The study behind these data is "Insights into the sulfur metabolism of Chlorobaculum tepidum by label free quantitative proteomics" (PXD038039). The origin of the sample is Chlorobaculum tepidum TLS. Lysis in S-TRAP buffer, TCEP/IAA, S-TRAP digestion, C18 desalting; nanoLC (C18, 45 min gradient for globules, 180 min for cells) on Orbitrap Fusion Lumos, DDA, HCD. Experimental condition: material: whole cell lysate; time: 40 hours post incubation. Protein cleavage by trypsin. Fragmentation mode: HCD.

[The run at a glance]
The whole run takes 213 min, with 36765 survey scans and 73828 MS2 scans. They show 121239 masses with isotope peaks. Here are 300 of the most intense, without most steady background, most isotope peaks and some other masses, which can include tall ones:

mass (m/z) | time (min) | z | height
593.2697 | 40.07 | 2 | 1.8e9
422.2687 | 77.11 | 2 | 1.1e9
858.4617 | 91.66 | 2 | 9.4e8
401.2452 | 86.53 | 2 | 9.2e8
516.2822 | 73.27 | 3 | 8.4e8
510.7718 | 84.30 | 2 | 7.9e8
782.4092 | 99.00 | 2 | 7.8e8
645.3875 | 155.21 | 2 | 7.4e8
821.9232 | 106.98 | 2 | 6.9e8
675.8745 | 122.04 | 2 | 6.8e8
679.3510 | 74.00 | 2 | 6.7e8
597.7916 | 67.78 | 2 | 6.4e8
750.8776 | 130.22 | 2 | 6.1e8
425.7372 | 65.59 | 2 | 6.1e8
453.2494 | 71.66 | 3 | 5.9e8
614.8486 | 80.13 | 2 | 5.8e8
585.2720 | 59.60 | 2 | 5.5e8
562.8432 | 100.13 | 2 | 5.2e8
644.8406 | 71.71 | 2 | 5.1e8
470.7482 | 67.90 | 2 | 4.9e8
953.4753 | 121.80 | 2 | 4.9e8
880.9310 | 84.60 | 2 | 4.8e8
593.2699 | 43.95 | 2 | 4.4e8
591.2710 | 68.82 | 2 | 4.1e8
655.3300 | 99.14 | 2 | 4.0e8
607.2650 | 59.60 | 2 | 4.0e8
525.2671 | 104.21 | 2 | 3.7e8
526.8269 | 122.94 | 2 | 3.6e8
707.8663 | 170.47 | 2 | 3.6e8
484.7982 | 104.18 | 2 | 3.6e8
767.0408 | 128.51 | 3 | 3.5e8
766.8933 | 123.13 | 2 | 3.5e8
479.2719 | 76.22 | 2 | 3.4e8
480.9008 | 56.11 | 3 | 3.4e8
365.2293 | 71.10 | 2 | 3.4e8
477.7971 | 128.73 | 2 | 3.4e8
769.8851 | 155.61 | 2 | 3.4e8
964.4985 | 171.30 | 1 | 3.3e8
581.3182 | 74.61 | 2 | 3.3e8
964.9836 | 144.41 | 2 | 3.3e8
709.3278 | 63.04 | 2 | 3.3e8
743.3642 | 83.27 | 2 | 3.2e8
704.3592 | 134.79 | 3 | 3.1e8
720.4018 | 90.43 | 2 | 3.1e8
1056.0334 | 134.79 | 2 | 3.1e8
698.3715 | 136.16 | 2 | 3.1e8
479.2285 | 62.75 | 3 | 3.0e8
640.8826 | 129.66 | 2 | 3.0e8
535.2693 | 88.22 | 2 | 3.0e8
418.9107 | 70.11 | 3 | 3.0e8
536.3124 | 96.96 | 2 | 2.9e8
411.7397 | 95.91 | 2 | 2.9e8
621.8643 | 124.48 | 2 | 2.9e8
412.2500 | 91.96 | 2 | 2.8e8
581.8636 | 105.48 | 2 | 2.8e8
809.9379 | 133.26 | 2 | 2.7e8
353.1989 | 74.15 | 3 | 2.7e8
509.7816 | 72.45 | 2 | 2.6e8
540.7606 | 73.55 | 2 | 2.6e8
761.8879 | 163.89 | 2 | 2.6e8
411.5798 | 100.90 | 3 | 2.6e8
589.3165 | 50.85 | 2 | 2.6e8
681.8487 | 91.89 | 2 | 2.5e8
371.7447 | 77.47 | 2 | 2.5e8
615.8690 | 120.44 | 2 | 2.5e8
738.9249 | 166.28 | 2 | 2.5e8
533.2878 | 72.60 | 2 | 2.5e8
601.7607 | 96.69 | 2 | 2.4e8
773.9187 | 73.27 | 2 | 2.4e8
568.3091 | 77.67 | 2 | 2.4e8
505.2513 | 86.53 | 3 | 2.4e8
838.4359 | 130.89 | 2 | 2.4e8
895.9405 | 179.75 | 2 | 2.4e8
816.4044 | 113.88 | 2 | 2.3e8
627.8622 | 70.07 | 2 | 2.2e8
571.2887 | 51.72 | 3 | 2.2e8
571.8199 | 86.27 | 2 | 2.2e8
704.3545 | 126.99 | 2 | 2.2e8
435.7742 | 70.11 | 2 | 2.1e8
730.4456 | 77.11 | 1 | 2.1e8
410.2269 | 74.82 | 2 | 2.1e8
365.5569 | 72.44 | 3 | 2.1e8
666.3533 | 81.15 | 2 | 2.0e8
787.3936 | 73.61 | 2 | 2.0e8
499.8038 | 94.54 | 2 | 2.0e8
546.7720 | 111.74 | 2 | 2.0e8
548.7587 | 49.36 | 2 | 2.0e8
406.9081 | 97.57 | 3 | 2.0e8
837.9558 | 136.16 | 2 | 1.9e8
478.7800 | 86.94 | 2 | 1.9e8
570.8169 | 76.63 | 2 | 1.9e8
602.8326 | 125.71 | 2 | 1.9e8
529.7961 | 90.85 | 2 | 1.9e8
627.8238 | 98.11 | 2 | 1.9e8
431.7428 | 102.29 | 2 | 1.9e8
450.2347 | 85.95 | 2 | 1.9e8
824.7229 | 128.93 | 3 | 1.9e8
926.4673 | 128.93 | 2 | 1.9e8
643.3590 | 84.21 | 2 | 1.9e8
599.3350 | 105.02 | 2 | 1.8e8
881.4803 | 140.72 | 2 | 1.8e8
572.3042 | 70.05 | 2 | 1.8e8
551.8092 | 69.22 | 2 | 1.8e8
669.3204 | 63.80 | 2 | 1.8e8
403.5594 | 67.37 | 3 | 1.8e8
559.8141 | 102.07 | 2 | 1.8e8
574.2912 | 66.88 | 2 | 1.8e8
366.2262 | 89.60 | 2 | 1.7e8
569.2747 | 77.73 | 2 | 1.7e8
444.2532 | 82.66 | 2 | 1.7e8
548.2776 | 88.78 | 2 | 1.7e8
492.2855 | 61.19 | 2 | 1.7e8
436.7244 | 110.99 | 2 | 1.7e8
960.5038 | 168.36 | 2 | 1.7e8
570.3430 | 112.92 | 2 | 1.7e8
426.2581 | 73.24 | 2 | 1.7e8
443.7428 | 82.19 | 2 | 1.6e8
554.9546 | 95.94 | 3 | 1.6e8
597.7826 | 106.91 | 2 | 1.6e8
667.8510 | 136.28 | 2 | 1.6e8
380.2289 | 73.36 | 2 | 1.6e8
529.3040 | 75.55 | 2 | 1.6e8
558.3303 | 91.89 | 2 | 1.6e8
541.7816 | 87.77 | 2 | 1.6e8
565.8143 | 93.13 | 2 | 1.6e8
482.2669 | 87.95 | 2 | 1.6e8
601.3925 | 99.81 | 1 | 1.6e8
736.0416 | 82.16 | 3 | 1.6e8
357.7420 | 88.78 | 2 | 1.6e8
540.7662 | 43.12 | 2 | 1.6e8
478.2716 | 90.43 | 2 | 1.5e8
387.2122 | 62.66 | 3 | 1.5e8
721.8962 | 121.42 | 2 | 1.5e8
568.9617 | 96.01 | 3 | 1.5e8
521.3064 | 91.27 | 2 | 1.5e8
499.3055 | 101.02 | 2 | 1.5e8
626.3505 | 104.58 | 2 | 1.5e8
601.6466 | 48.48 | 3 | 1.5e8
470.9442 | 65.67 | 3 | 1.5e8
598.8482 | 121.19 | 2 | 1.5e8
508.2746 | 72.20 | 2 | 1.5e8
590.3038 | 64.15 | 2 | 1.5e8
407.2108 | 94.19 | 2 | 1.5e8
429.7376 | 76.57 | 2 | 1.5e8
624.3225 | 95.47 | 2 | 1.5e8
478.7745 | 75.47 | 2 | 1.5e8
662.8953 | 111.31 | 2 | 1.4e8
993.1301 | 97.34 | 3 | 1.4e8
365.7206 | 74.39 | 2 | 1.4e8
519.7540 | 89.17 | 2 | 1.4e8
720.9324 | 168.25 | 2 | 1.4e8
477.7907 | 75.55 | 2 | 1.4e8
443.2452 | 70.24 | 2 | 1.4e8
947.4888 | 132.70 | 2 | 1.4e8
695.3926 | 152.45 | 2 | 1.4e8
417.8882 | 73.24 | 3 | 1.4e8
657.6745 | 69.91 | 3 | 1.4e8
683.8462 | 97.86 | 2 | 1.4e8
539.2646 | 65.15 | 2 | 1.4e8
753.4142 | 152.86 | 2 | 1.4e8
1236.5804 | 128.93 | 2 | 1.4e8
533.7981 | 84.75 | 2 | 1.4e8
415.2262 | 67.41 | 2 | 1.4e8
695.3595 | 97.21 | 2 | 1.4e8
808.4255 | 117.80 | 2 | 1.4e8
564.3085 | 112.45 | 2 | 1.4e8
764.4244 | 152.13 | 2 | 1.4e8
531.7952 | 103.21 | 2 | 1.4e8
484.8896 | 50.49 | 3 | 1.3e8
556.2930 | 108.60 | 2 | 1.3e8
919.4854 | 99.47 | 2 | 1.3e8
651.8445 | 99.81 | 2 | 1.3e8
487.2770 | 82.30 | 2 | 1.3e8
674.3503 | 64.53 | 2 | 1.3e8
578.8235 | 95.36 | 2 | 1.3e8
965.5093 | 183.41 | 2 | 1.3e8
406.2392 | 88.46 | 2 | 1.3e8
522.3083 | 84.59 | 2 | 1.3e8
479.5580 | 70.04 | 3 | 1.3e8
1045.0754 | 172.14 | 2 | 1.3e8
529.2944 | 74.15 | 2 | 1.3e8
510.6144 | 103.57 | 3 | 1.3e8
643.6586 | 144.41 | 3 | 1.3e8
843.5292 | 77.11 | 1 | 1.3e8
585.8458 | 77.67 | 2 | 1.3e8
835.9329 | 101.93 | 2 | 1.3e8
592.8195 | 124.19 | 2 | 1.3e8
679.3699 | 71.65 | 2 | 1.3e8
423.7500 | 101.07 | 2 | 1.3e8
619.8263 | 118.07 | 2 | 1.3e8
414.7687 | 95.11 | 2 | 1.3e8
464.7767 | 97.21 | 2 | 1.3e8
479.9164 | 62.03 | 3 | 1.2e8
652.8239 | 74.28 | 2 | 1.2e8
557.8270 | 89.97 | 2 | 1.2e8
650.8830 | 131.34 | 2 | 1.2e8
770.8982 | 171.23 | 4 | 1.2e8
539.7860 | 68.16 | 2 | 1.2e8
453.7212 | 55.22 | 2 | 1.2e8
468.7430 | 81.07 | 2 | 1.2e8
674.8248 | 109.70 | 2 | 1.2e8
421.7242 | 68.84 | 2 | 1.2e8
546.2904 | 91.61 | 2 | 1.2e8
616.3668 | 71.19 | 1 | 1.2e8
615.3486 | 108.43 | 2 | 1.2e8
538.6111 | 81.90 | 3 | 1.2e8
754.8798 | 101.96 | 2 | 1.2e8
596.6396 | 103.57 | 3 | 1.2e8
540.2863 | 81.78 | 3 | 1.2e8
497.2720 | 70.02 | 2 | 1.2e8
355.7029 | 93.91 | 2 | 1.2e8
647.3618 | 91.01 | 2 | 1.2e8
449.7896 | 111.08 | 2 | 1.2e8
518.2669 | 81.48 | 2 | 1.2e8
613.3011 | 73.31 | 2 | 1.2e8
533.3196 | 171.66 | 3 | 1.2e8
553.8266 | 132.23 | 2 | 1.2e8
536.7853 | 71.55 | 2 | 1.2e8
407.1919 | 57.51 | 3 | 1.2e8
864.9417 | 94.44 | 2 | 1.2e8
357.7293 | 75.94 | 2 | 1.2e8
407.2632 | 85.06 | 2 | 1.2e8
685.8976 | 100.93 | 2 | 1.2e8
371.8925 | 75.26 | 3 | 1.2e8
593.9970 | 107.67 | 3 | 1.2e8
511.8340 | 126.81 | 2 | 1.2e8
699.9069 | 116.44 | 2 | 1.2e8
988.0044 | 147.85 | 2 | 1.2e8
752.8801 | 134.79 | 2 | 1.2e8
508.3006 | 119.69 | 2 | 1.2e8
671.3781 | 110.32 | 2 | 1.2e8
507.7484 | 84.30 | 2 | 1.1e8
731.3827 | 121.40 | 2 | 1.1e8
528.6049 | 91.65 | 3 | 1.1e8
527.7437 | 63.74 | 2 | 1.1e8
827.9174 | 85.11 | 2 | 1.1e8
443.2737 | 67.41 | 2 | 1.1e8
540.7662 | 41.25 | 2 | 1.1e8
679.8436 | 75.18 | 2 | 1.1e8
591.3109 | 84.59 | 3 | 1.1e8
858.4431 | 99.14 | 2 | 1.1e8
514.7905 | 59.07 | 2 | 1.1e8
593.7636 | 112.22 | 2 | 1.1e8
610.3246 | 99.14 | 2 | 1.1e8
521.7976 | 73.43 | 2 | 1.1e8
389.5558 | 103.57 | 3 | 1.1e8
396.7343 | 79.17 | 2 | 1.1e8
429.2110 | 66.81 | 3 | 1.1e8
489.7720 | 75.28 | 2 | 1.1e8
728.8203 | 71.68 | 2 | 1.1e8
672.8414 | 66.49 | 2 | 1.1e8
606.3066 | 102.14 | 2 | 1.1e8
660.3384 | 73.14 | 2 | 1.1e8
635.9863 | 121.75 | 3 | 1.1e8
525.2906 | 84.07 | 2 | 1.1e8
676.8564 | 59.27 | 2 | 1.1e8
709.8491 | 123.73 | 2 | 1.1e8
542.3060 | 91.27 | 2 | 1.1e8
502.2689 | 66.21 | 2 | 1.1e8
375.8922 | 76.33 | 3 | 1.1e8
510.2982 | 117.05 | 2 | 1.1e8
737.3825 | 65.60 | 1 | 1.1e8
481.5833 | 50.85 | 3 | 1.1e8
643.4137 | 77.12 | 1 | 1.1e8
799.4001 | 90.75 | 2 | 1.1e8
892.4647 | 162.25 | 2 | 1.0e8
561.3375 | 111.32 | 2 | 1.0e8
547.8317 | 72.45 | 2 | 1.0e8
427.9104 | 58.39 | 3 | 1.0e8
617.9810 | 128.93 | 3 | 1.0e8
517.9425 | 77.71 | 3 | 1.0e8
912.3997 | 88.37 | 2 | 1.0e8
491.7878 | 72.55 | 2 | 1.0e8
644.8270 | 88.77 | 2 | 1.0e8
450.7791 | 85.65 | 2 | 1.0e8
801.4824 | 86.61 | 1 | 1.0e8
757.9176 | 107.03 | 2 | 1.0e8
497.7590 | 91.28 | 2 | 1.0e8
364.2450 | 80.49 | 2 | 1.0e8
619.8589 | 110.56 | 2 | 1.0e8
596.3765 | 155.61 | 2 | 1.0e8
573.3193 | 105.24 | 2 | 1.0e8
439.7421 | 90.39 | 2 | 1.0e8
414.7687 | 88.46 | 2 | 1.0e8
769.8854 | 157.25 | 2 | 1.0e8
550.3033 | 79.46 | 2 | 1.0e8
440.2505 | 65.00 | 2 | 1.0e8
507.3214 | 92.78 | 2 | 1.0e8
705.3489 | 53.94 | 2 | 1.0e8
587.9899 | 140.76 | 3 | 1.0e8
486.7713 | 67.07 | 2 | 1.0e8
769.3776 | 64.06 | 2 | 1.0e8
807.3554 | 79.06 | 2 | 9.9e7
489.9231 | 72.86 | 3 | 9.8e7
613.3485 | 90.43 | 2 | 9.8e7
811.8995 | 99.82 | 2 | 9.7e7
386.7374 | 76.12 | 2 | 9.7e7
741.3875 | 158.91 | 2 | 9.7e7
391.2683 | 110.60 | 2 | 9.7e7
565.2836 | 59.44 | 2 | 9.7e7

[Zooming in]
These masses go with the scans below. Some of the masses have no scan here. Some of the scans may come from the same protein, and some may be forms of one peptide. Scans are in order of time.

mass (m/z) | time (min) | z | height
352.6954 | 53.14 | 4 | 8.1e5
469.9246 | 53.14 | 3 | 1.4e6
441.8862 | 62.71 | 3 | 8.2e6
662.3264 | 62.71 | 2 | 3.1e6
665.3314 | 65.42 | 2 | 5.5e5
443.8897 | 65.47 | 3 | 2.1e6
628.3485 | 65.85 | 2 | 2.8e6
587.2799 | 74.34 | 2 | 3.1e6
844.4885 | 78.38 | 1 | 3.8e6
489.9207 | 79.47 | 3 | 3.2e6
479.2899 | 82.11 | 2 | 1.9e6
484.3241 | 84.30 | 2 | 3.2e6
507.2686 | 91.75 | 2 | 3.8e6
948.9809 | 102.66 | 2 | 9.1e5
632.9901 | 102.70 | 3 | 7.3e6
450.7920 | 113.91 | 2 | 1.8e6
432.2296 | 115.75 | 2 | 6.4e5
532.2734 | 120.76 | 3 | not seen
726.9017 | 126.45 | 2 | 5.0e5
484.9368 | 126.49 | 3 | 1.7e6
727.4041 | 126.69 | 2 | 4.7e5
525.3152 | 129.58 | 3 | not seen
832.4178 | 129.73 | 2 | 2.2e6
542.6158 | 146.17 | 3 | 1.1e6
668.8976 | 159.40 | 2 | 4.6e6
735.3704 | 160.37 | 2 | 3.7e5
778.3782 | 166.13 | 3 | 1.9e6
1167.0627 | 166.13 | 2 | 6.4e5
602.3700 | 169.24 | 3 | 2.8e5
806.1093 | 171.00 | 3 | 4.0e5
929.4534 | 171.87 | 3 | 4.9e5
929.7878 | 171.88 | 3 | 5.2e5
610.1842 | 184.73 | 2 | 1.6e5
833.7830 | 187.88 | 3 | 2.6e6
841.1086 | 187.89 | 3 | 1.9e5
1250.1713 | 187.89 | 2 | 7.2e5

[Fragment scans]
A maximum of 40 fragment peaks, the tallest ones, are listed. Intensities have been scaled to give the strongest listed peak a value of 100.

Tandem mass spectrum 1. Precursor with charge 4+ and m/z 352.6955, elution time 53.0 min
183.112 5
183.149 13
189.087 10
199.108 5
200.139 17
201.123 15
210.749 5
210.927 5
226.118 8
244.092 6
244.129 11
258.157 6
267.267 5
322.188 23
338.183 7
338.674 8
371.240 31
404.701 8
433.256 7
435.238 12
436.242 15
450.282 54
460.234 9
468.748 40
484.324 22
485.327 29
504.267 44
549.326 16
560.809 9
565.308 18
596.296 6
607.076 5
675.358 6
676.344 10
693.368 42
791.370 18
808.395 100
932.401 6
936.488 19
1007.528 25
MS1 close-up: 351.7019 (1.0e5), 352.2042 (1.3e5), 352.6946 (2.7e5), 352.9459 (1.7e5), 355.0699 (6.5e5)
First choice: VTSIAKDQDKFR [99%]
Assigned peaks: b2-H2O+ = 183.112 | int TS = 189.087 | int AK = 200.139 | b2+ = 201.123 | int DQ = 244.092 | int KD = 244.129 | y2+ = 322.188 | y5-H2O++ = 338.183 | y5-NH3++ = 338.674 | y6++ = 404.701 | y3-NH3+ = 433.256 | y3+ = 450.282 | y7-NH3++ = 460.234 | y7++ = 468.748 | y8++ = 504.267 | y9++ = 560.809 | y4+ = 565.308 | y5-H2O+ = 675.358 | y5-NH3+ = 676.344 | y5+ = 693.368 | y6-NH3+ = 791.370 | y6+ = 808.395 | y7+ = 936.488 | y8+ = 1007.528

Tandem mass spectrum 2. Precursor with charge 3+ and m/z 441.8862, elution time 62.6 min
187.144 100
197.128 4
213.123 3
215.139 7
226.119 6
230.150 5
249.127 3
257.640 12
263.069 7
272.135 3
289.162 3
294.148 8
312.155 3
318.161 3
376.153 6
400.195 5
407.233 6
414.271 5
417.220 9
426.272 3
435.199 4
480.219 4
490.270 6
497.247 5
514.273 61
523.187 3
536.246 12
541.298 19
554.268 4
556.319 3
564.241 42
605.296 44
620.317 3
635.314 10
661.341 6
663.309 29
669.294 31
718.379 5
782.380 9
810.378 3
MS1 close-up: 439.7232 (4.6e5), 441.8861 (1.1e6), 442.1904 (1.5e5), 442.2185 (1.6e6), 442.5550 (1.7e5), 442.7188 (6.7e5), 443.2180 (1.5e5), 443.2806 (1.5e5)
First choice: YRDEVFPQNR [99%]
Assigned peaks: y4-NH3++ = 249.127 | y4++ = 257.640 | y2-NH3+ = 272.135 | y2+ = 289.162 | y3-NH3+ = 400.195 | y3+ = 417.220 | b3+ = 435.199 | y4-NH3+ = 497.247 | y4+ = 514.273 | a4+ = 536.246 | b4+ = 564.241 | a5+ = 635.314 | y5+ = 661.341 | b5+ = 663.309 | b6+ = 810.378
Likely interfering peptide: TIDM[+15.9949]LM[+15.9949]K (2+, m/z 442.22): b2+ = 215.139 | y2+ = 294.148 | y3+ = 407.233 | y4+ = 554.268 | y5+ = 669.294 | y6+ = 782.380

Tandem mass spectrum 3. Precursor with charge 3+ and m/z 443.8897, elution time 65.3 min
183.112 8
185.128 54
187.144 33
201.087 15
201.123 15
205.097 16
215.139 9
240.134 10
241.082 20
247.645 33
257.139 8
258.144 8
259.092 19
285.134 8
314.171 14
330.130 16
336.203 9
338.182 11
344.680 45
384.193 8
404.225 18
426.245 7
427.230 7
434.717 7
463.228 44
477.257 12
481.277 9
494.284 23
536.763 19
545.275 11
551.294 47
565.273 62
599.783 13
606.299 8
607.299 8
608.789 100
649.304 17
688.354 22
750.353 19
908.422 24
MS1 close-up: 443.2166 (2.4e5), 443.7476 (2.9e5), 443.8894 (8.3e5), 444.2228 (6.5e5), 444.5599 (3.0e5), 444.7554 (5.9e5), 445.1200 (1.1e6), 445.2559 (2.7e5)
First choice: LSGFGTTGDYRR [99%]
Assigned peaks: b2-H2O+ = 183.112 | b2+ = 201.123 | int GF = 205.097 | b3-H2O+ = 240.134 | y3++ = 247.645 | b3+ = 258.144 | y6++ = 384.193 | y7++ = 434.717 | y8++ = 463.228 | y3-NH3+ = 477.257 | y3+ = 494.284 | y9++ = 536.763 | b6-H2O+ = 545.275 | y10++ = 565.273 | y11-H2O++ = 599.783 | y11++ = 608.789 | y5-NH3+ = 649.304 | y6-NH3+ = 750.353 | y8-NH3+ = 908.422

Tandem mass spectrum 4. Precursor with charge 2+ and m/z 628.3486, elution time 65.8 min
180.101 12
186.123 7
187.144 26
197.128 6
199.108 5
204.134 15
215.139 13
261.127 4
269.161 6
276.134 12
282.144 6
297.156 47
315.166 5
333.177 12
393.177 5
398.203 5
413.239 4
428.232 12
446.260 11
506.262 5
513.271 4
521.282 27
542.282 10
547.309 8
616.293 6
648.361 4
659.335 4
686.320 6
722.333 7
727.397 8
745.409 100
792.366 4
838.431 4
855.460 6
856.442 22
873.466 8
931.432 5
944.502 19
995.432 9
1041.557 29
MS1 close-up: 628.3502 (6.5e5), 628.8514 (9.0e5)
First choice: ITPAQPTTLEGK [99%]
Assigned peaks: y2-H2O+ = 186.123 | a2+ = 187.144 | b2-H2O+ = 197.128 | int TP = 199.108 | y2+ = 204.134 | b2+ = 215.139 | int PAQ = 297.156 | y3-H2O+ = 315.166 | y3+ = 333.177 | int TPAQ = 398.203 | int PTTL = 413.239 | y8-H2O++ = 428.232 | y4+ = 446.260 | y10++ = 521.282 | int PTTLE = 542.282 | y5+ = 547.309 | y6+ = 648.361 | y7-H2O+ = 727.397 | y7+ = 745.409 | y8-H2O+ = 855.460 | y8-NH3+ = 856.442 | y8+ = 873.466 | y9+ = 944.502 | y10+ = 1041.557

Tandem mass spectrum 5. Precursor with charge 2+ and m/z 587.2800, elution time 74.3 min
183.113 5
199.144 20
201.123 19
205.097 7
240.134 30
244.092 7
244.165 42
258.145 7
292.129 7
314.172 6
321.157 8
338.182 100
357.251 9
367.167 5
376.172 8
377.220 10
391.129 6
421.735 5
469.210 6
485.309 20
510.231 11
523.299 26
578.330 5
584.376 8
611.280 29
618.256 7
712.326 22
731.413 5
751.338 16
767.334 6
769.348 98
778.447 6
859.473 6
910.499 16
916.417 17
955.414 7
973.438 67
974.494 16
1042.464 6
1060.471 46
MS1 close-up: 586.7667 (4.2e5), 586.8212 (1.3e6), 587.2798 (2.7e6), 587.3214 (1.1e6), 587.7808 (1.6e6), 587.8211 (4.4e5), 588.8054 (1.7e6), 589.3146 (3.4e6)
Compared with scan 3, the neutral mass is about 156.10 Da lighter. The peaks in common include scan 3's b2+ and b3+. Shifted by that mass: scan 3's y3+ to 338.182 (y2+ here).
First choice: LSGFGTTGDYR [99%]
Assigned peaks: b2-H2O+ = 183.113 | b2+ = 201.123 | int GF = 205.097 | b3-H2O+ = 240.134 | b3+ = 258.145 | int SGF = 292.129 | y2-NH3+ = 321.157 | y2+ = 338.182 | y7-H2O++ = 376.172 | y4+ = 510.231 | y5+ = 611.280 | y6+ = 712.326 | y7-H2O+ = 751.338 | y7+ = 769.348 | y8+ = 916.417 | y9+ = 973.438 | y10-H2O+ = 1042.464 | y10+ = 1060.471
Likely interfering peptide: VVDQM[+15.9949]VGALPK (2+, m/z 586.82): b2+ = 199.144 | y2+ = 244.165 | b3+ = 314.172 | y3+ = 357.251 | y5+ = 485.309 | y6+ = 584.376 | y7+ = 731.413 | y8+ = 859.473 | y9+ = 974.494

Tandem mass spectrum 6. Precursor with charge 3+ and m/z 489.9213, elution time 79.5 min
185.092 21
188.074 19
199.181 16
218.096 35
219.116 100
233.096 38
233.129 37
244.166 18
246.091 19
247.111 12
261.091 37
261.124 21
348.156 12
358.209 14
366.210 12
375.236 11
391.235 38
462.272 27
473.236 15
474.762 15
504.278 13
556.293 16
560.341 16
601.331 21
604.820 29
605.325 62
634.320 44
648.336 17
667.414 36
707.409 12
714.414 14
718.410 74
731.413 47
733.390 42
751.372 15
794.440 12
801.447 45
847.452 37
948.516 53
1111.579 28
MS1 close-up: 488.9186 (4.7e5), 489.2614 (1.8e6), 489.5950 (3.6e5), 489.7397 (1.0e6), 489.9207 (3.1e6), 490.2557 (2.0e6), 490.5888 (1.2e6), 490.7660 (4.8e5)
First choice: TASPYFSIKDNPK [99%]
Assigned peaks: y2+ = 244.166 | int SPY = 348.156 | y3+ = 358.209 | y4+ = 473.236 | y8++ = 474.762 | y9++ = 556.293 | y5+ = 601.331 | y10++ = 604.820 | y11++ = 648.336 | y6+ = 714.414 | y7+ = 801.447 | y8+ = 948.516 | y9+ = 1111.579

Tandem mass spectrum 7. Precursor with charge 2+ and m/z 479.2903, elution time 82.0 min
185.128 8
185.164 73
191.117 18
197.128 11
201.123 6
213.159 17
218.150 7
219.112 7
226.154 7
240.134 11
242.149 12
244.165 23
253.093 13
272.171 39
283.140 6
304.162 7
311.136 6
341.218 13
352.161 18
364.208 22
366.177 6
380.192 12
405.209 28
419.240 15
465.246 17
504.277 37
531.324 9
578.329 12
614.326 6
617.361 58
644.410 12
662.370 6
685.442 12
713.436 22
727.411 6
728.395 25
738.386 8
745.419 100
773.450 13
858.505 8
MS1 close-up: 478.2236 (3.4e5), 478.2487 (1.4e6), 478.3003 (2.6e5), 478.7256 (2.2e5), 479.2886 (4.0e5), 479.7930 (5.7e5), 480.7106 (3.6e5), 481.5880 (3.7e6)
First choice: VIQLVTER [99%]
Assigned peaks: a2+ = 185.164 | int VT = 201.123 | b2+ = 213.159 | int IQ = 242.149 | y2+ = 304.162 | b3+ = 341.218 | y6-H2O++ = 364.208 | y3+ = 405.209 | y4+ = 504.277 | y5+ = 617.361 | y6-H2O+ = 727.411 | y6-NH3+ = 728.395 | y6+ = 745.419 | y7+ = 858.505

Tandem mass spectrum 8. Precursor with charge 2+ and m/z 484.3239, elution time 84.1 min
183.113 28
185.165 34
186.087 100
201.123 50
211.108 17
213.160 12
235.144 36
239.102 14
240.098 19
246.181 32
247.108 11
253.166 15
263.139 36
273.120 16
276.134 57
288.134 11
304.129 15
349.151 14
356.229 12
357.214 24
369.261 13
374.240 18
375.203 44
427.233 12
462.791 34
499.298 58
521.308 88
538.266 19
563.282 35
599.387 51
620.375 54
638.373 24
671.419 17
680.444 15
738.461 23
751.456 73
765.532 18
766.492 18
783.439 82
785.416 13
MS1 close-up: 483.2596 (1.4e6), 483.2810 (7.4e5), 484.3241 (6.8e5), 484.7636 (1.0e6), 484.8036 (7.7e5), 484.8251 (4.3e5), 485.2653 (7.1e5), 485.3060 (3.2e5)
First choice: VIRPITIR [90%]
Assigned peaks: a2+ = 185.165 | b2+ = 213.160 | b3+ = 369.261 | y5+ = 599.387 | b6+ = 680.444 | y6-NH3+ = 738.461
Likely interfering peptide: GQYVFQVK (2+, m/z 484.76): b2+ = 186.087 | y2+ = 246.181 | b3+ = 349.151 | y3+ = 374.240 | y4+ = 521.308 | y5+ = 620.375 | y6+ = 783.439

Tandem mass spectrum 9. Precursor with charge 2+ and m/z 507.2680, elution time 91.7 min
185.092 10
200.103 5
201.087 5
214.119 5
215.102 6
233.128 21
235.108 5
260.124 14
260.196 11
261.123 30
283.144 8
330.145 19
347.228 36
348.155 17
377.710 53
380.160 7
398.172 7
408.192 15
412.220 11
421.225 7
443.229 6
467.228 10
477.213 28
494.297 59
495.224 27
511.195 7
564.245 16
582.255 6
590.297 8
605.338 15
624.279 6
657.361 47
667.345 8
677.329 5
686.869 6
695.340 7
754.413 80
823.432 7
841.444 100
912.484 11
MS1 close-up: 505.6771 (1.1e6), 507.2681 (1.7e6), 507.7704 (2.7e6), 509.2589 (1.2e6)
Against scan 6, this peptide measures about 454.22 Da lighter. Moved by the same mass, divided by the ion's charge: scan 6's y6+ to 260.196 (y2+ here), y7+ to 347.228 (y3+ here), y8+ to 494.297 (y4+ here), y9+ to 657.361 (y5+ here), y10++ to 377.710 (y6++ here).
First choice: TASPYFSIK [99%]
Assigned peaks: int SP = 185.092 | int PY-CO = 233.128 | int FS = 235.108 | b3+ = 260.124 | y2+ = 260.196 | int PY = 261.123 | int SPY-H2O = 330.145 | y3+ = 347.228 | int SPY = 348.155 | y6++ = 377.710 | int YFS-H2O = 380.160 | int YFS = 398.172 | int PYF = 408.192 | y7-H2O++ = 412.220 | y7++ = 421.225 | y4+ = 494.297 | int SPYF = 495.224 | y5+ = 657.361 | y6+ = 754.413 | y7-H2O+ = 823.432 | y7+ = 841.444 | y8+ = 912.484

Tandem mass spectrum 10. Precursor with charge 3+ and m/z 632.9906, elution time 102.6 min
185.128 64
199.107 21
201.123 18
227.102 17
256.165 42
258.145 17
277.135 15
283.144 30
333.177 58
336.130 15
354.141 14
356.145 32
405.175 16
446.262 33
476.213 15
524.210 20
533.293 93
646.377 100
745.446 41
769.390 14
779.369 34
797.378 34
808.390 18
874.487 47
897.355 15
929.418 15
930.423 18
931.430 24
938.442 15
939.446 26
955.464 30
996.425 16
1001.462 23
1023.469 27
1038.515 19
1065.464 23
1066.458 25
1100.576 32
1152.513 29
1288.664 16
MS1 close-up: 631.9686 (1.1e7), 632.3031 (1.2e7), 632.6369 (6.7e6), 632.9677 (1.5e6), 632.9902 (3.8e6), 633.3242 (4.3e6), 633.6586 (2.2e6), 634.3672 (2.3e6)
First choice: AAISEHSTPEEVISLGEK [99%]
Assigned peaks: int AI = 185.128 | int TP = 199.107 | int IS = 201.123 | int PE = 227.102 | b3+ = 256.165 | y2-H2O+ = 258.145 | y3+ = 333.177 | int SEH-H2O = 336.130 | int SEH = 354.141 | int PEE = 356.145 | y4+ = 446.262 | y5+ = 533.293 | y6+ = 646.377 | y7+ = 745.446 | b8-H2O+ = 779.369 | b8+ = 797.378 | y8+ = 874.487 | b10+ = 1023.469 | y10+ = 1100.576 | b11+ = 1152.513 | y12+ = 1288.664

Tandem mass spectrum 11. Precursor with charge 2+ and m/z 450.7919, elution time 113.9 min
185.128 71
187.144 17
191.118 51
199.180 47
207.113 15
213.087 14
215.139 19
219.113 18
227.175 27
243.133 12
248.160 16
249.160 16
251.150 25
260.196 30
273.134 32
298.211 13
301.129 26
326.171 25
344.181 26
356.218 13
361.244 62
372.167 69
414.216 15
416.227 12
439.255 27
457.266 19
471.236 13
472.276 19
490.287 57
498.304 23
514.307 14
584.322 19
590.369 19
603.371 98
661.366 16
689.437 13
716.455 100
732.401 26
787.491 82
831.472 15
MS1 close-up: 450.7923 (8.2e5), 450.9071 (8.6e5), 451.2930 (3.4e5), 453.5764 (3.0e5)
First choice: LAIIETLK [99%]
Assigned peaks: b2+ = 185.128 | int TL-CO = 187.144 | int II-CO = 199.180 | int TL = 215.139 | int II = 227.175 | int IE = 243.133 | y2+ = 260.196 | b3+ = 298.211 | int IET-H2O = 326.171 | int IET = 344.181 | int IIE = 356.218 | y3+ = 361.244 | int IIET = 457.266 | y4-H2O+ = 472.276 | y4+ = 490.287 | y5+ = 603.371 | y6+ = 716.455 | y7+ = 787.491

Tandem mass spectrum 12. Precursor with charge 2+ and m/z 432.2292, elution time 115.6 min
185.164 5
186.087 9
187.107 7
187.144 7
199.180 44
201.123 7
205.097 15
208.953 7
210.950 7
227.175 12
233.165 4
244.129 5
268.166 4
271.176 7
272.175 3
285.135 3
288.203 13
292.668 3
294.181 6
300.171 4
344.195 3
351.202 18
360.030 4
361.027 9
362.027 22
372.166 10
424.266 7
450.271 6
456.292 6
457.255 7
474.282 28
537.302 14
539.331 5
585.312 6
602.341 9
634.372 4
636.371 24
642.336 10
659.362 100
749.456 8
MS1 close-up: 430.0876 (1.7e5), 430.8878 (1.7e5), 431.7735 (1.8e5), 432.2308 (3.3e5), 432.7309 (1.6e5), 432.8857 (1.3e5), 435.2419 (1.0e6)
First choice: GFGQWLR [99%]
Assigned peaks: int GQ = 186.087 | b2+ = 205.097 | y2-NH3+ = 271.176 | int WL-CO = 272.175 | y2+ = 288.203 | int WL = 300.171 | b4-H2O+ = 372.166 | y3-NH3+ = 457.255 | y3+ = 474.282 | y4-NH3+ = 585.312 | y4+ = 602.341 | y5-NH3+ = 642.336 | y5+ = 659.362
Likely interfering peptide: LLVSVGFK (2+, m/z 431.77): b2+ = 227.175 | y2+ = 294.181 | y3+ = 351.202 | y4+ = 450.271 | y5+ = 537.302 | y6+ = 636.371 | y7+ = 749.456

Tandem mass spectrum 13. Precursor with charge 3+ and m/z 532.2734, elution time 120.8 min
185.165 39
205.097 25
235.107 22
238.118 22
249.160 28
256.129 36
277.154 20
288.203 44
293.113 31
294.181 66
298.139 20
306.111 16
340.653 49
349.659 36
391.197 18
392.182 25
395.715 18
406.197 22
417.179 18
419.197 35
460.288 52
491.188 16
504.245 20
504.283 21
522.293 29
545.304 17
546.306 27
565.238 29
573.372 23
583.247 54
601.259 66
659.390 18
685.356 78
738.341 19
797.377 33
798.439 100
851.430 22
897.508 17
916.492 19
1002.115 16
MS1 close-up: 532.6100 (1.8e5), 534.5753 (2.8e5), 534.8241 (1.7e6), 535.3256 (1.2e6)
First choice: TSHSTSPVLYEVFK [90%]
Assigned peaks: y2-NH3+ = 277.154 | int YE = 293.113 | y2+ = 294.181 | b7-H2O++ = 340.653 | b7++ = 349.659 | int YEV = 392.182 | int LYE = 406.197 | y4-H2O+ = 504.283 | y4+ = 522.293 | b6-H2O+ = 583.247 | b6+ = 601.259 | y5+ = 685.356 | b8+ = 797.377 | y6+ = 798.439 | y7+ = 897.508

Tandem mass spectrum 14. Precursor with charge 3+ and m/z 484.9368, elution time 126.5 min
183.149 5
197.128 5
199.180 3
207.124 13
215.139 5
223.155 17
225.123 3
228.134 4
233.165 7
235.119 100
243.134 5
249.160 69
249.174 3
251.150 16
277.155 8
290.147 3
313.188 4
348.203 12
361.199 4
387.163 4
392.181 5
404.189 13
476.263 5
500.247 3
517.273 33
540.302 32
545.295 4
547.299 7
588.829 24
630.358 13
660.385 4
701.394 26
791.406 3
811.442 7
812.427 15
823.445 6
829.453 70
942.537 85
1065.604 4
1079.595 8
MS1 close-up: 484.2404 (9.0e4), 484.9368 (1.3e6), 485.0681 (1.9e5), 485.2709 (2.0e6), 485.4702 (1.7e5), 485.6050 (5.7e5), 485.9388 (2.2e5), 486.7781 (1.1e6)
First choice: LYPHIQAILNDR [99%]
Assigned peaks: int PH-CO = 207.124 | int HI-CO = 223.155 | int LN = 228.134 | int PH = 235.119 | a2+ = 249.160 | int HI = 251.150 | b2+ = 277.155 | y2+ = 290.147 | int IQA = 313.188 | int PHI = 348.203 | y3-NH3+ = 387.163 | y3+ = 404.189 | int PHIQ = 476.263 | y4-NH3+ = 500.247 | y4+ = 517.273 | y9++ = 540.302 | int PHIQA = 547.299 | y10++ = 588.829 | y5+ = 630.358 | int PHIQAI = 660.385 | y6+ = 701.394 | y7-H2O+ = 811.442 | y7-NH3+ = 812.427 | b7+ = 823.445 | y7+ = 829.453 | y8+ = 942.537 | y9+ = 1079.595

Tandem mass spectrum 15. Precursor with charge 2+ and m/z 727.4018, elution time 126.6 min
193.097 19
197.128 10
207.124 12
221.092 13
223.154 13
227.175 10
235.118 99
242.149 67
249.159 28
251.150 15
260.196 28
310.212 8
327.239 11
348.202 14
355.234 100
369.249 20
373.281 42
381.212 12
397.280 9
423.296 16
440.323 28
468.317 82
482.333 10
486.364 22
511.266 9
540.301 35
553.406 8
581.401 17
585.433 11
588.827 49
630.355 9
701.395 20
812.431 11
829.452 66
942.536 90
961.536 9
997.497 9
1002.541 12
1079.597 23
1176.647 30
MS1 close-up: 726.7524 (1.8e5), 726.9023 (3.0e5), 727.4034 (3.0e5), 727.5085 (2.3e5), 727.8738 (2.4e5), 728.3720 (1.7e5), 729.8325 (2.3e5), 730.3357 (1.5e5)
First choice: LYPHIQAILNDR as its M+1 isotope [99%]
Assigned peaks: a2+ = 249.159 | int PHI = 348.202 | b4+ = 511.266 | y9++ = 540.301 | y10++ = 588.827 | y5+ = 630.355 | y6+ = 701.395 | y7-NH3+ = 812.431 | y7+ = 829.452 | y8+ = 942.536 | y9+ = 1079.597 | y10+ = 1176.647

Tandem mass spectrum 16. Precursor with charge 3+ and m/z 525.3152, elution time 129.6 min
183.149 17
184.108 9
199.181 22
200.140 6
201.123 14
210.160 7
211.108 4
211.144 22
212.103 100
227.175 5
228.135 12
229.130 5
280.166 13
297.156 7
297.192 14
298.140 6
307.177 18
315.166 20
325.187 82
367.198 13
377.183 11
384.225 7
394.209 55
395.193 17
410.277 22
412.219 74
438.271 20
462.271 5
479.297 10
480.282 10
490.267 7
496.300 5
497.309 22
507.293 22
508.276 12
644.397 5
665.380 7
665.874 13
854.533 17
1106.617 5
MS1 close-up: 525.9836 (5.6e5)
First choice: LLQIDHPLVVEAVK [90%]
Assigned peaks: a2+ = 199.181 | b2+ = 227.175 | y9++ = 496.300 | y6+ = 644.397 | y12-H2O++ = 665.380 | y12-NH3++ = 665.874 | y8+ = 854.533 | y10+ = 1106.617

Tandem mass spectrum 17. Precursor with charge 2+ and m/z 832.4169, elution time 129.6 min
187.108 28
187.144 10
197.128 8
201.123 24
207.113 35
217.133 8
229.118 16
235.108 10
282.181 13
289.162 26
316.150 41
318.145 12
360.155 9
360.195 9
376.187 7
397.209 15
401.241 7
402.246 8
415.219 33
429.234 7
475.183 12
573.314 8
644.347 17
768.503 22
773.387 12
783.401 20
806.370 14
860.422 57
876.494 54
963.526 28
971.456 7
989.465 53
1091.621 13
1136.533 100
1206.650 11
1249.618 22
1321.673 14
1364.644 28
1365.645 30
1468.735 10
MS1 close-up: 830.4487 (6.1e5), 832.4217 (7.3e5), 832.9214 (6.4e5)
First choice: VSIDIFESENQIGGR [99%]
Assigned peaks: b2+ = 187.108 | int SI = 201.123 | int ID = 229.118 | b3-H2O+ = 282.181 | y3+ = 289.162 | int SID = 316.150 | int DIF = 376.187 | b4-H2O+ = 397.209 | y4+ = 402.246 | b4+ = 415.219 | int SIDI = 429.234 | y6+ = 644.347 | y7+ = 773.387 | y8+ = 860.422 | y9-H2O+ = 971.456 | y9+ = 989.465 | y10+ = 1136.533 | y11+ = 1249.618 | y12+ = 1364.644 | y12+ iso1 = 1365.645

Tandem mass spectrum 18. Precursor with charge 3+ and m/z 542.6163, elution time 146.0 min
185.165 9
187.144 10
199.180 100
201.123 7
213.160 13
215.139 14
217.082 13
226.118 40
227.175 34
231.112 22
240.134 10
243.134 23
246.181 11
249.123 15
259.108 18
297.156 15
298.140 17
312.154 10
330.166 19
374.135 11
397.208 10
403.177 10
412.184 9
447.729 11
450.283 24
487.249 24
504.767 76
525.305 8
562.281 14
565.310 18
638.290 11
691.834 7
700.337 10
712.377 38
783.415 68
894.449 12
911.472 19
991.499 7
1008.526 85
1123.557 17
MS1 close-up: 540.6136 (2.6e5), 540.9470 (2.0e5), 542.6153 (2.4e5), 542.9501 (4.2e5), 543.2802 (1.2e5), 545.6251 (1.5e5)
First choice: LLEFDPQAFDFKR [99%]
Assigned peaks: a2+ = 199.180 | int LE-CO = 215.139 | int PQ = 226.118 | b2+ = 227.175 | int LE = 243.134 | int PQA = 297.156 | int DPQA = 412.184 | y7-NH3++ = 447.729 | y3+ = 450.283 | y8++ = 504.767 | y9++ = 562.281 | y4+ = 565.310 | y11++ = 700.337 | y5+ = 712.377 | y6+ = 783.415 | y7-NH3+ = 894.449 | y7+ = 911.472 | y8-NH3+ = 991.499 | y8+ = 1008.526 | y9+ = 1123.557

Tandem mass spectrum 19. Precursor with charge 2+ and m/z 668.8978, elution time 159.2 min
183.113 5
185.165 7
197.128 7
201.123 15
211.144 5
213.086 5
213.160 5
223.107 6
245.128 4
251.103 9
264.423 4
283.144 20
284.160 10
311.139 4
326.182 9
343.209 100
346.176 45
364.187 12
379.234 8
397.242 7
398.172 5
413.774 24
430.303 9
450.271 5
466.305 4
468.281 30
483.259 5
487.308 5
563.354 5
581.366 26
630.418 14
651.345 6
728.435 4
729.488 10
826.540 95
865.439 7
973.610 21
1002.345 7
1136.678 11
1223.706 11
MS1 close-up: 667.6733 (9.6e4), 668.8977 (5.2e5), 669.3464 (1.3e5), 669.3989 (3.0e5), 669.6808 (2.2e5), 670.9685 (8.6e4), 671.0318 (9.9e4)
First choice: ISYFPVSIAIVK [99%]
Assigned peaks: b2-H2O+ = 183.113 | int IV-CO = 185.165 | int PV = 197.128 | b2+ = 201.123 | int IV = 213.160 | int SY-CO = 223.107 | int FP = 245.128 | int SY = 251.103 | int YF-CO = 283.144 | int PVS = 284.160 | int YF = 311.139 | b3-H2O+ = 346.176 | b3+ = 364.187 | int PVSI = 397.242 | int SYF = 398.172 | y8++ = 413.774 | y4+ = 430.303 | int PVSIA = 468.281 | y9++ = 487.308 | int PVSIAI = 581.366 | y6+ = 630.418 | y7+ = 729.488 | y8+ = 826.540 | y9+ = 973.610 | y10+ = 1136.678 | y11+ = 1223.706

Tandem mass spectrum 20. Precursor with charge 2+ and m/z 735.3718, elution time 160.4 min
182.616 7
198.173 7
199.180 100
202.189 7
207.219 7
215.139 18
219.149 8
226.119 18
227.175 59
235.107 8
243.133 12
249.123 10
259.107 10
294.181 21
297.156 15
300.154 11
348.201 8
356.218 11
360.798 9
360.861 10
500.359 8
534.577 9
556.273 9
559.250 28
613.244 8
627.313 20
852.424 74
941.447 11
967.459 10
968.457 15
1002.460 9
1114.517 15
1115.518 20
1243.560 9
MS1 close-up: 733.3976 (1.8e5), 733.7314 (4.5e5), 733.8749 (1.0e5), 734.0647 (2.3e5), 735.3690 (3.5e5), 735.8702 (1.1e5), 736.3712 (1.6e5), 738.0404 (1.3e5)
Against scan 18, the neutral mass is about 156.10 Da lighter. Recurring here: that scan's b2+. Shifted by that mass: scan 18's y3+ to 294.181 (y2+ here), y5+ to 556.273 (y4+ here), y6+ to 627.313 (y5+ here), y8+ to 852.424 (y7+ here), y9+ to 967.459 (y8+ here).
First choice: LLEFDPQAFDFK [99%]
Assigned peaks: a2+ = 199.180 | int LE-CO = 215.139 | int PQ = 226.119 | b2+ = 227.175 | int LE = 243.133 | y2+ = 294.181 | int PQA = 297.156 | b3+ = 356.218 | y4+ = 556.273 | int PQAFD = 559.250 | y5+ = 627.313 | y7+ = 852.424 | y8+ = 967.459 | y9+ = 1114.517 | y9+ iso1 = 1115.518 | y10+ = 1243.560

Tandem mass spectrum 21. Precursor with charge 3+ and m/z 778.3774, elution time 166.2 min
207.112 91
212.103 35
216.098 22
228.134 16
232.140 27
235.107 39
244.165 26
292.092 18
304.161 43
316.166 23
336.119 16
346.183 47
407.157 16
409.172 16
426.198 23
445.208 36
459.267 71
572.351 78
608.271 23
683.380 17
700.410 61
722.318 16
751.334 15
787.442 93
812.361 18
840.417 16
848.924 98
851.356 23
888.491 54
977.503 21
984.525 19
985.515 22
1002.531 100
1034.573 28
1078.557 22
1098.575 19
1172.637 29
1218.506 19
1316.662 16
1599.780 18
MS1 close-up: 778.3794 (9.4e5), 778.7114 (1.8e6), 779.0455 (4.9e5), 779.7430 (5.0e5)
First choice: AYGDPAFEYFGINTSQLINGR [99%]
Assigned peaks: a2+ = 207.112 | int NT = 216.098 | int IN = 228.134 | y2+ = 232.140 | b2+ = 235.107 | int PAF = 316.166 | int YGD = 336.119 | y3+ = 346.183 | b4+ = 407.157 | int PAFE = 445.208 | y4+ = 459.267 | y5+ = 572.351 | int PAFEY = 608.271 | y6-NH3+ = 683.380 | y6+ = 700.410 | b7+ = 722.318 | y7+ = 787.442 | b8+ = 851.356 | y8+ = 888.491 | y9-H2O+ = 984.525 | y9+ = 1002.531 | y11+ = 1172.637 | b11+ = 1218.506
Likely interfering peptide: NPDVIVPPWTHTLLFQGDER (3+, m/z 778.73): b2+ = 212.103 | y2+ = 304.161 | b4+ = 426.198 | y6+ = 751.334 | y8+ = 977.503 | y9+ = 1078.557 | y11+ = 1316.662 | y13+ = 1599.780

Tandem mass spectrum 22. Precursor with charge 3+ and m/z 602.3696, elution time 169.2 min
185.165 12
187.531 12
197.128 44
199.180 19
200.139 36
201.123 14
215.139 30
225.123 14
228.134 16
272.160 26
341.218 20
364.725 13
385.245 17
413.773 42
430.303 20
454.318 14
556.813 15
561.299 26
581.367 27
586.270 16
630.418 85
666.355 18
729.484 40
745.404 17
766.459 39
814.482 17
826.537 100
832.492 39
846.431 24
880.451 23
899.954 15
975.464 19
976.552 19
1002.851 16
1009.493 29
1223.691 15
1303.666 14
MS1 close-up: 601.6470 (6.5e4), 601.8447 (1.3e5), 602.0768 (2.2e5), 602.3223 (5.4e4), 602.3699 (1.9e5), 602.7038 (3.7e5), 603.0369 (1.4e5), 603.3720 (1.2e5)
Relative to scan 19, the neutral mass is about 468.31 Da heavier. The peaks in common include scan 19's y4+, y6+, y7+, y8+, y8++ and y11+. Shifted by that mass: that scan's b3+ to 832.492 (b7+ here).
First choice: LLNKISYFPVSIAIVK [90%]
Assigned peaks: int PV = 197.128 | a2+ = 199.180 | int LN-CO = 200.139 | int IS = 201.123 | int LN = 228.134 | int SIA = 272.160 | b3+ = 341.218 | int SIAI = 385.245 | y8++ = 413.773 | y4+ = 430.303 | int PVSIAI = 581.367 | y6+ = 630.418 | y7+ = 729.484 | b7-H2O+ = 814.482 | y8+ = 826.537 | b7+ = 832.492 | y11+ = 1223.691

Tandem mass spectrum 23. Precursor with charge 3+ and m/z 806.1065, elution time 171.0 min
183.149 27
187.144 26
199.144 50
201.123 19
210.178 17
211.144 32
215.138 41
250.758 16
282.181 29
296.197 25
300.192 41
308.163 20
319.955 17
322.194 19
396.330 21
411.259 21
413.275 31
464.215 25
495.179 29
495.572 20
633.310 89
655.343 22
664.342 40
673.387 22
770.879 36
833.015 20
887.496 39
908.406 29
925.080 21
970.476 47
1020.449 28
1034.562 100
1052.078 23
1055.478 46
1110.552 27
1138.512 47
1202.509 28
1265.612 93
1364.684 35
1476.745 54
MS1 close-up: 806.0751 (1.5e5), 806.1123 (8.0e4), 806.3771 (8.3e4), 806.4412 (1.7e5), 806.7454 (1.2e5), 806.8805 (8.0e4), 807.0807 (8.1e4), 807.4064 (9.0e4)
First choice: SLNPLTILTVVPNDHEAELNVK [60%]
Assigned peaks: b2+ = 201.123 | y11++ = 633.310 | y6+ = 673.387 | y11+ = 1265.612 | y12+ = 1364.684

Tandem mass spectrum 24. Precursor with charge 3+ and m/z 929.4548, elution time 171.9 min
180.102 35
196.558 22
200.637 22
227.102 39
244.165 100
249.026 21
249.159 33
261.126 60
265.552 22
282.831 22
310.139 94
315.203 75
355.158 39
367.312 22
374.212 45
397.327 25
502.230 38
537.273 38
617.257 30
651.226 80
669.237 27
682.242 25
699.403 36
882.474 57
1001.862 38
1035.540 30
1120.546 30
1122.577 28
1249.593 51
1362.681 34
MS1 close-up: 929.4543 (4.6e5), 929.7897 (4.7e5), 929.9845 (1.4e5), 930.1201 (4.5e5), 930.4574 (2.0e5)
First choice: IM[+15.9949]IYPEQFDSAIIEEEYADVVAPK [90%]
Assigned peaks: y2+ = 244.165 | b2+ = 261.126 | y3+ = 315.203 | int PEQ = 355.158 | b3+ = 374.212 | int PEQF = 502.230 | b4+ = 537.273 | int PEQFD = 617.257 | y7+ = 699.403 | y10+ = 1120.546 | y11+ = 1249.593 | y12+ = 1362.681

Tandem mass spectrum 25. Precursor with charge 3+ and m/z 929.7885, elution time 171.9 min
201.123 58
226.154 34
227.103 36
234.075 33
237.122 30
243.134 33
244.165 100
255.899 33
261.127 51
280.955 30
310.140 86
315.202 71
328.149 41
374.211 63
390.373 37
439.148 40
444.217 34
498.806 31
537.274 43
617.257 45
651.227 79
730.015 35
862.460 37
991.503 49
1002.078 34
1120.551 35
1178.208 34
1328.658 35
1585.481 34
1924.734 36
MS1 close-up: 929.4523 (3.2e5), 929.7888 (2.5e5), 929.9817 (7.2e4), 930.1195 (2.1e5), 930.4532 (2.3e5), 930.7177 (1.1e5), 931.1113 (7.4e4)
First choice: IM[+15.9949]IYPEQFDSAIIEEEYADVVAPK as its M+1 isotope [90%]
Assigned peaks: y2-H2O+ = 226.154 | y2+ = 244.165 | b2+ = 261.127 | y3+ = 315.202 | b3+ = 374.211 | b4+ = 537.274 | int PEQFD = 617.257 | y8+ = 862.460 | y9+ = 991.503 | y10+ = 1120.551

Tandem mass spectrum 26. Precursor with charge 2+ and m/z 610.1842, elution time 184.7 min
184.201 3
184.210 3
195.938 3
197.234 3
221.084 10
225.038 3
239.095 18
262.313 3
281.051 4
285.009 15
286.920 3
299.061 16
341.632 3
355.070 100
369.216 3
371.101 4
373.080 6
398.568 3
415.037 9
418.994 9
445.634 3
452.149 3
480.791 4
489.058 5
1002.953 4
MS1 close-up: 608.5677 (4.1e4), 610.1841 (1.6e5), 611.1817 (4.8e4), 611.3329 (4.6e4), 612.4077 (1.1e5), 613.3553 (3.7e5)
First choice: not identified

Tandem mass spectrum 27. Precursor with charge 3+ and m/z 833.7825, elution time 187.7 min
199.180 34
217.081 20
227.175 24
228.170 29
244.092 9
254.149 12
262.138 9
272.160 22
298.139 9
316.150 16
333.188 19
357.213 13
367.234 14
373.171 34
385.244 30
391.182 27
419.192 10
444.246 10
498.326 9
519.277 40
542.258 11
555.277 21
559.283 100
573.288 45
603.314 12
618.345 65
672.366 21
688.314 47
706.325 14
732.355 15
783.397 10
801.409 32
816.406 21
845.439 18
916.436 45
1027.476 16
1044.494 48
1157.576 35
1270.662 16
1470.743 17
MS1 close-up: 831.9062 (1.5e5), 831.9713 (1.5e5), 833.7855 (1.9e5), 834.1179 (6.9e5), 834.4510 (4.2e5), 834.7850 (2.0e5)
First choice: IISALPAYSLAELLQDELPEASR [99%]
Assigned peaks: a2+ = 199.180 | b2+ = 227.175 | int QD = 244.092 | int ISA-H2O = 254.149 | int ISA = 272.160 | int PEA = 298.139 | y3+ = 333.188 | b4-H2O+ = 367.234 | b4+ = 385.244 | int PAYS = 419.192 | b5+ = 498.326 | y5-NH3+ = 542.258 | y5+ = 559.283 | int PAYSLA = 603.314 | y6+ = 672.366 | y7-H2O+ = 783.397 | y7+ = 801.409 | y8+ = 916.436 | y9-NH3+ = 1027.476 | y9+ = 1044.494 | y10+ = 1157.576 | y11+ = 1270.662 | y13+ = 1470.743

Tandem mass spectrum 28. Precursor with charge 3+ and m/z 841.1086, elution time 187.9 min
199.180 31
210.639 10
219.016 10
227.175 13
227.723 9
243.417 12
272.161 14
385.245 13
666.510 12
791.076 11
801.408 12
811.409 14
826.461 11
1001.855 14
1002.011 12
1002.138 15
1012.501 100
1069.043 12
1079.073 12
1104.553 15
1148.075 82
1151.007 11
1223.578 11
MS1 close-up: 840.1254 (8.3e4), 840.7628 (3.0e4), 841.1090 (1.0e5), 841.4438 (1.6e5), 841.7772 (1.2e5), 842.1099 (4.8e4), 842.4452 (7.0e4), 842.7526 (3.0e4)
First choice: IISALPAYSLAELLQDELPEASR, carrying a sodium ion in place of a proton (+21.982 Da) at an undetermined site [40%]
Assigned peaks: a2+ = 199.180 | b2+ = 227.175 | int ISA = 272.161 | b4+ = 385.245 | y7+ = 801.408 | y18++ = 1012.501 | y19++ = 1069.043 | y20++ = 1104.553 | y21++ = 1148.075

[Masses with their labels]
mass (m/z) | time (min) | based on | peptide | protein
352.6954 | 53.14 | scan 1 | VTSIAKDQDKFR | Amine oxidase domain-containing protein (Q8KCQ6)
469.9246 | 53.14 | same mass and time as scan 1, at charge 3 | VTSIAKDQDKFR | Amine oxidase domain-containing protein (Q8KCQ6)
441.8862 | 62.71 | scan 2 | YRDEVFPQNR | Amine oxidase domain-containing protein (Q8KCQ6)
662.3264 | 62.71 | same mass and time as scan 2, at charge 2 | YRDEVFPQNR | Amine oxidase domain-containing protein (Q8KCQ6)
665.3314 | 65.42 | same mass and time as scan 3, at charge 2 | LSGFGTTGDYRR | Amine oxidase domain-containing protein (Q8KCQ6)
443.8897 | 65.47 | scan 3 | LSGFGTTGDYRR | Amine oxidase domain-containing protein (Q8KCQ6)
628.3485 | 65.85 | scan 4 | ITPAQPTTLEGK | recD2
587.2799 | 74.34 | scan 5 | LSGFGTTGDYR | Amine oxidase domain-containing protein (Q8KCQ6)
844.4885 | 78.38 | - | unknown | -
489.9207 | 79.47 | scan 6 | TASPYFSIKDNPK | Amine oxidase domain-containing protein (Q8KCQ6)
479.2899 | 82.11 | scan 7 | VIQLVTER | recD2
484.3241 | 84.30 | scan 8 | VIRPITIR | Amine oxidase domain-containing protein (Q8KCQ6)
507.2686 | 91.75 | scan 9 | TASPYFSIK | Amine oxidase domain-containing protein (Q8KCQ6)
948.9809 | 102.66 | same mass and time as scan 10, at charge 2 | AAISEHSTPEEVISLGEK | Amine oxidase domain-containing protein (Q8KCQ6)
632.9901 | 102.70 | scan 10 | AAISEHSTPEEVISLGEK | Amine oxidase domain-containing protein (Q8KCQ6)
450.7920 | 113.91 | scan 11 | LAIIETLK | Na+/H+ antiporter, putative (Q8KDB0)
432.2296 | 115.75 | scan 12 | GFGQWLR | Na+/H+ antiporter, putative (Q8KDB0)
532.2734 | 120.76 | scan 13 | TSHSTSPVLYEVFK | Na+/H+ antiporter, putative (Q8KDB0)
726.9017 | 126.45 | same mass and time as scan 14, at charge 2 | LYPHIQAILNDR | Amine oxidase domain-containing protein (Q8KCQ6)
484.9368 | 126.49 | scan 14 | LYPHIQAILNDR | Amine oxidase domain-containing protein (Q8KCQ6)
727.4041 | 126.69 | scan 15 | LYPHIQAILNDR as its M+1 isotope | Amine oxidase domain-containing protein (Q8KCQ6)
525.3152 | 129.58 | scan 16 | LLQIDHPLVVEAVK | recD2
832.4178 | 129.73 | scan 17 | VSIDIFESENQIGGR | Amine oxidase domain-containing protein (Q8KCQ6)
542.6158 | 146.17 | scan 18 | LLEFDPQAFDFKR | recD2
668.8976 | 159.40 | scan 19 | ISYFPVSIAIVK | Amine oxidase domain-containing protein (Q8KCQ6)
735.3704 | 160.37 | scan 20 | LLEFDPQAFDFK | recD2
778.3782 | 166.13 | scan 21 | AYGDPAFEYFGINTSQLINGR | Amine oxidase domain-containing protein (Q8KCQ6)
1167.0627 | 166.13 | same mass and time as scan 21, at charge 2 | AYGDPAFEYFGINTSQLINGR | Amine oxidase domain-containing protein (Q8KCQ6)
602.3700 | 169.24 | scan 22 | LLNKISYFPVSIAIVK | Amine oxidase domain-containing protein (Q8KCQ6)
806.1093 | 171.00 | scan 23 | SLNPLTILTVVPNDHEAELNVK (uncertain) | Na+/H+ antiporter, putative (Q8KDB0), if the peptide is right
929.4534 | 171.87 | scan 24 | IM[+15.9949]IYPEQFDSAIIEEEYADVVAPK | Na+/H+ antiporter, putative (Q8KDB0)
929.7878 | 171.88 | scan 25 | IM[+15.9949]IYPEQFDSAIIEEEYADVVAPK as its M+1 isotope | Na+/H+ antiporter, putative (Q8KDB0)
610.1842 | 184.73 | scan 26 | unknown | -
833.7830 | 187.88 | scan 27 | IISALPAYSLAELLQDELPEASR | Amine oxidase domain-containing protein (Q8KCQ6)
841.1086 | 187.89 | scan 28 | IISALPAYSLAELLQDELPEASR + a sodium ion in place of a proton (+21.982 Da) (site open) (only a guess) | Amine oxidase domain-containing protein (Q8KCQ6), if the peptide is right
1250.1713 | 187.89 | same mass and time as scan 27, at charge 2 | IISALPAYSLAELLQDELPEASR | Amine oxidase domain-containing protein (Q8KCQ6)

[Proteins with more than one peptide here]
- Scans 1, 2, 3, 5, 6, 8, 9, 10, 14, 15, 17, 19, 21, 22 and 27: 14 peptides of Amine oxidase domain-containing protein (CT1357, Q8KCQ6). These scans cover residues 24-38, 69-89, 119-130, 164-171, 228-239, 256-304, 340-370 and 403-414 of its 437 residues. Scan 28 may belong here too.
- Scans 4, 7, 16, 18 and 20: 5 peptides of ATP-dependent RecD2 DNA helicase (recD2, Q8KCL3). These scans cover residues 78-89, 251-264, 401-413 and 533-540 of its 734 residues.
- Scans 11, 12, 13, 24 and 25: 4 peptides of Na+/H+ antiporter, putative (CT1144, Q8KDB0). These scans cover residues 608-614, 637-658 and 712-735 of its 784 residues. Scan 23 may belong here too.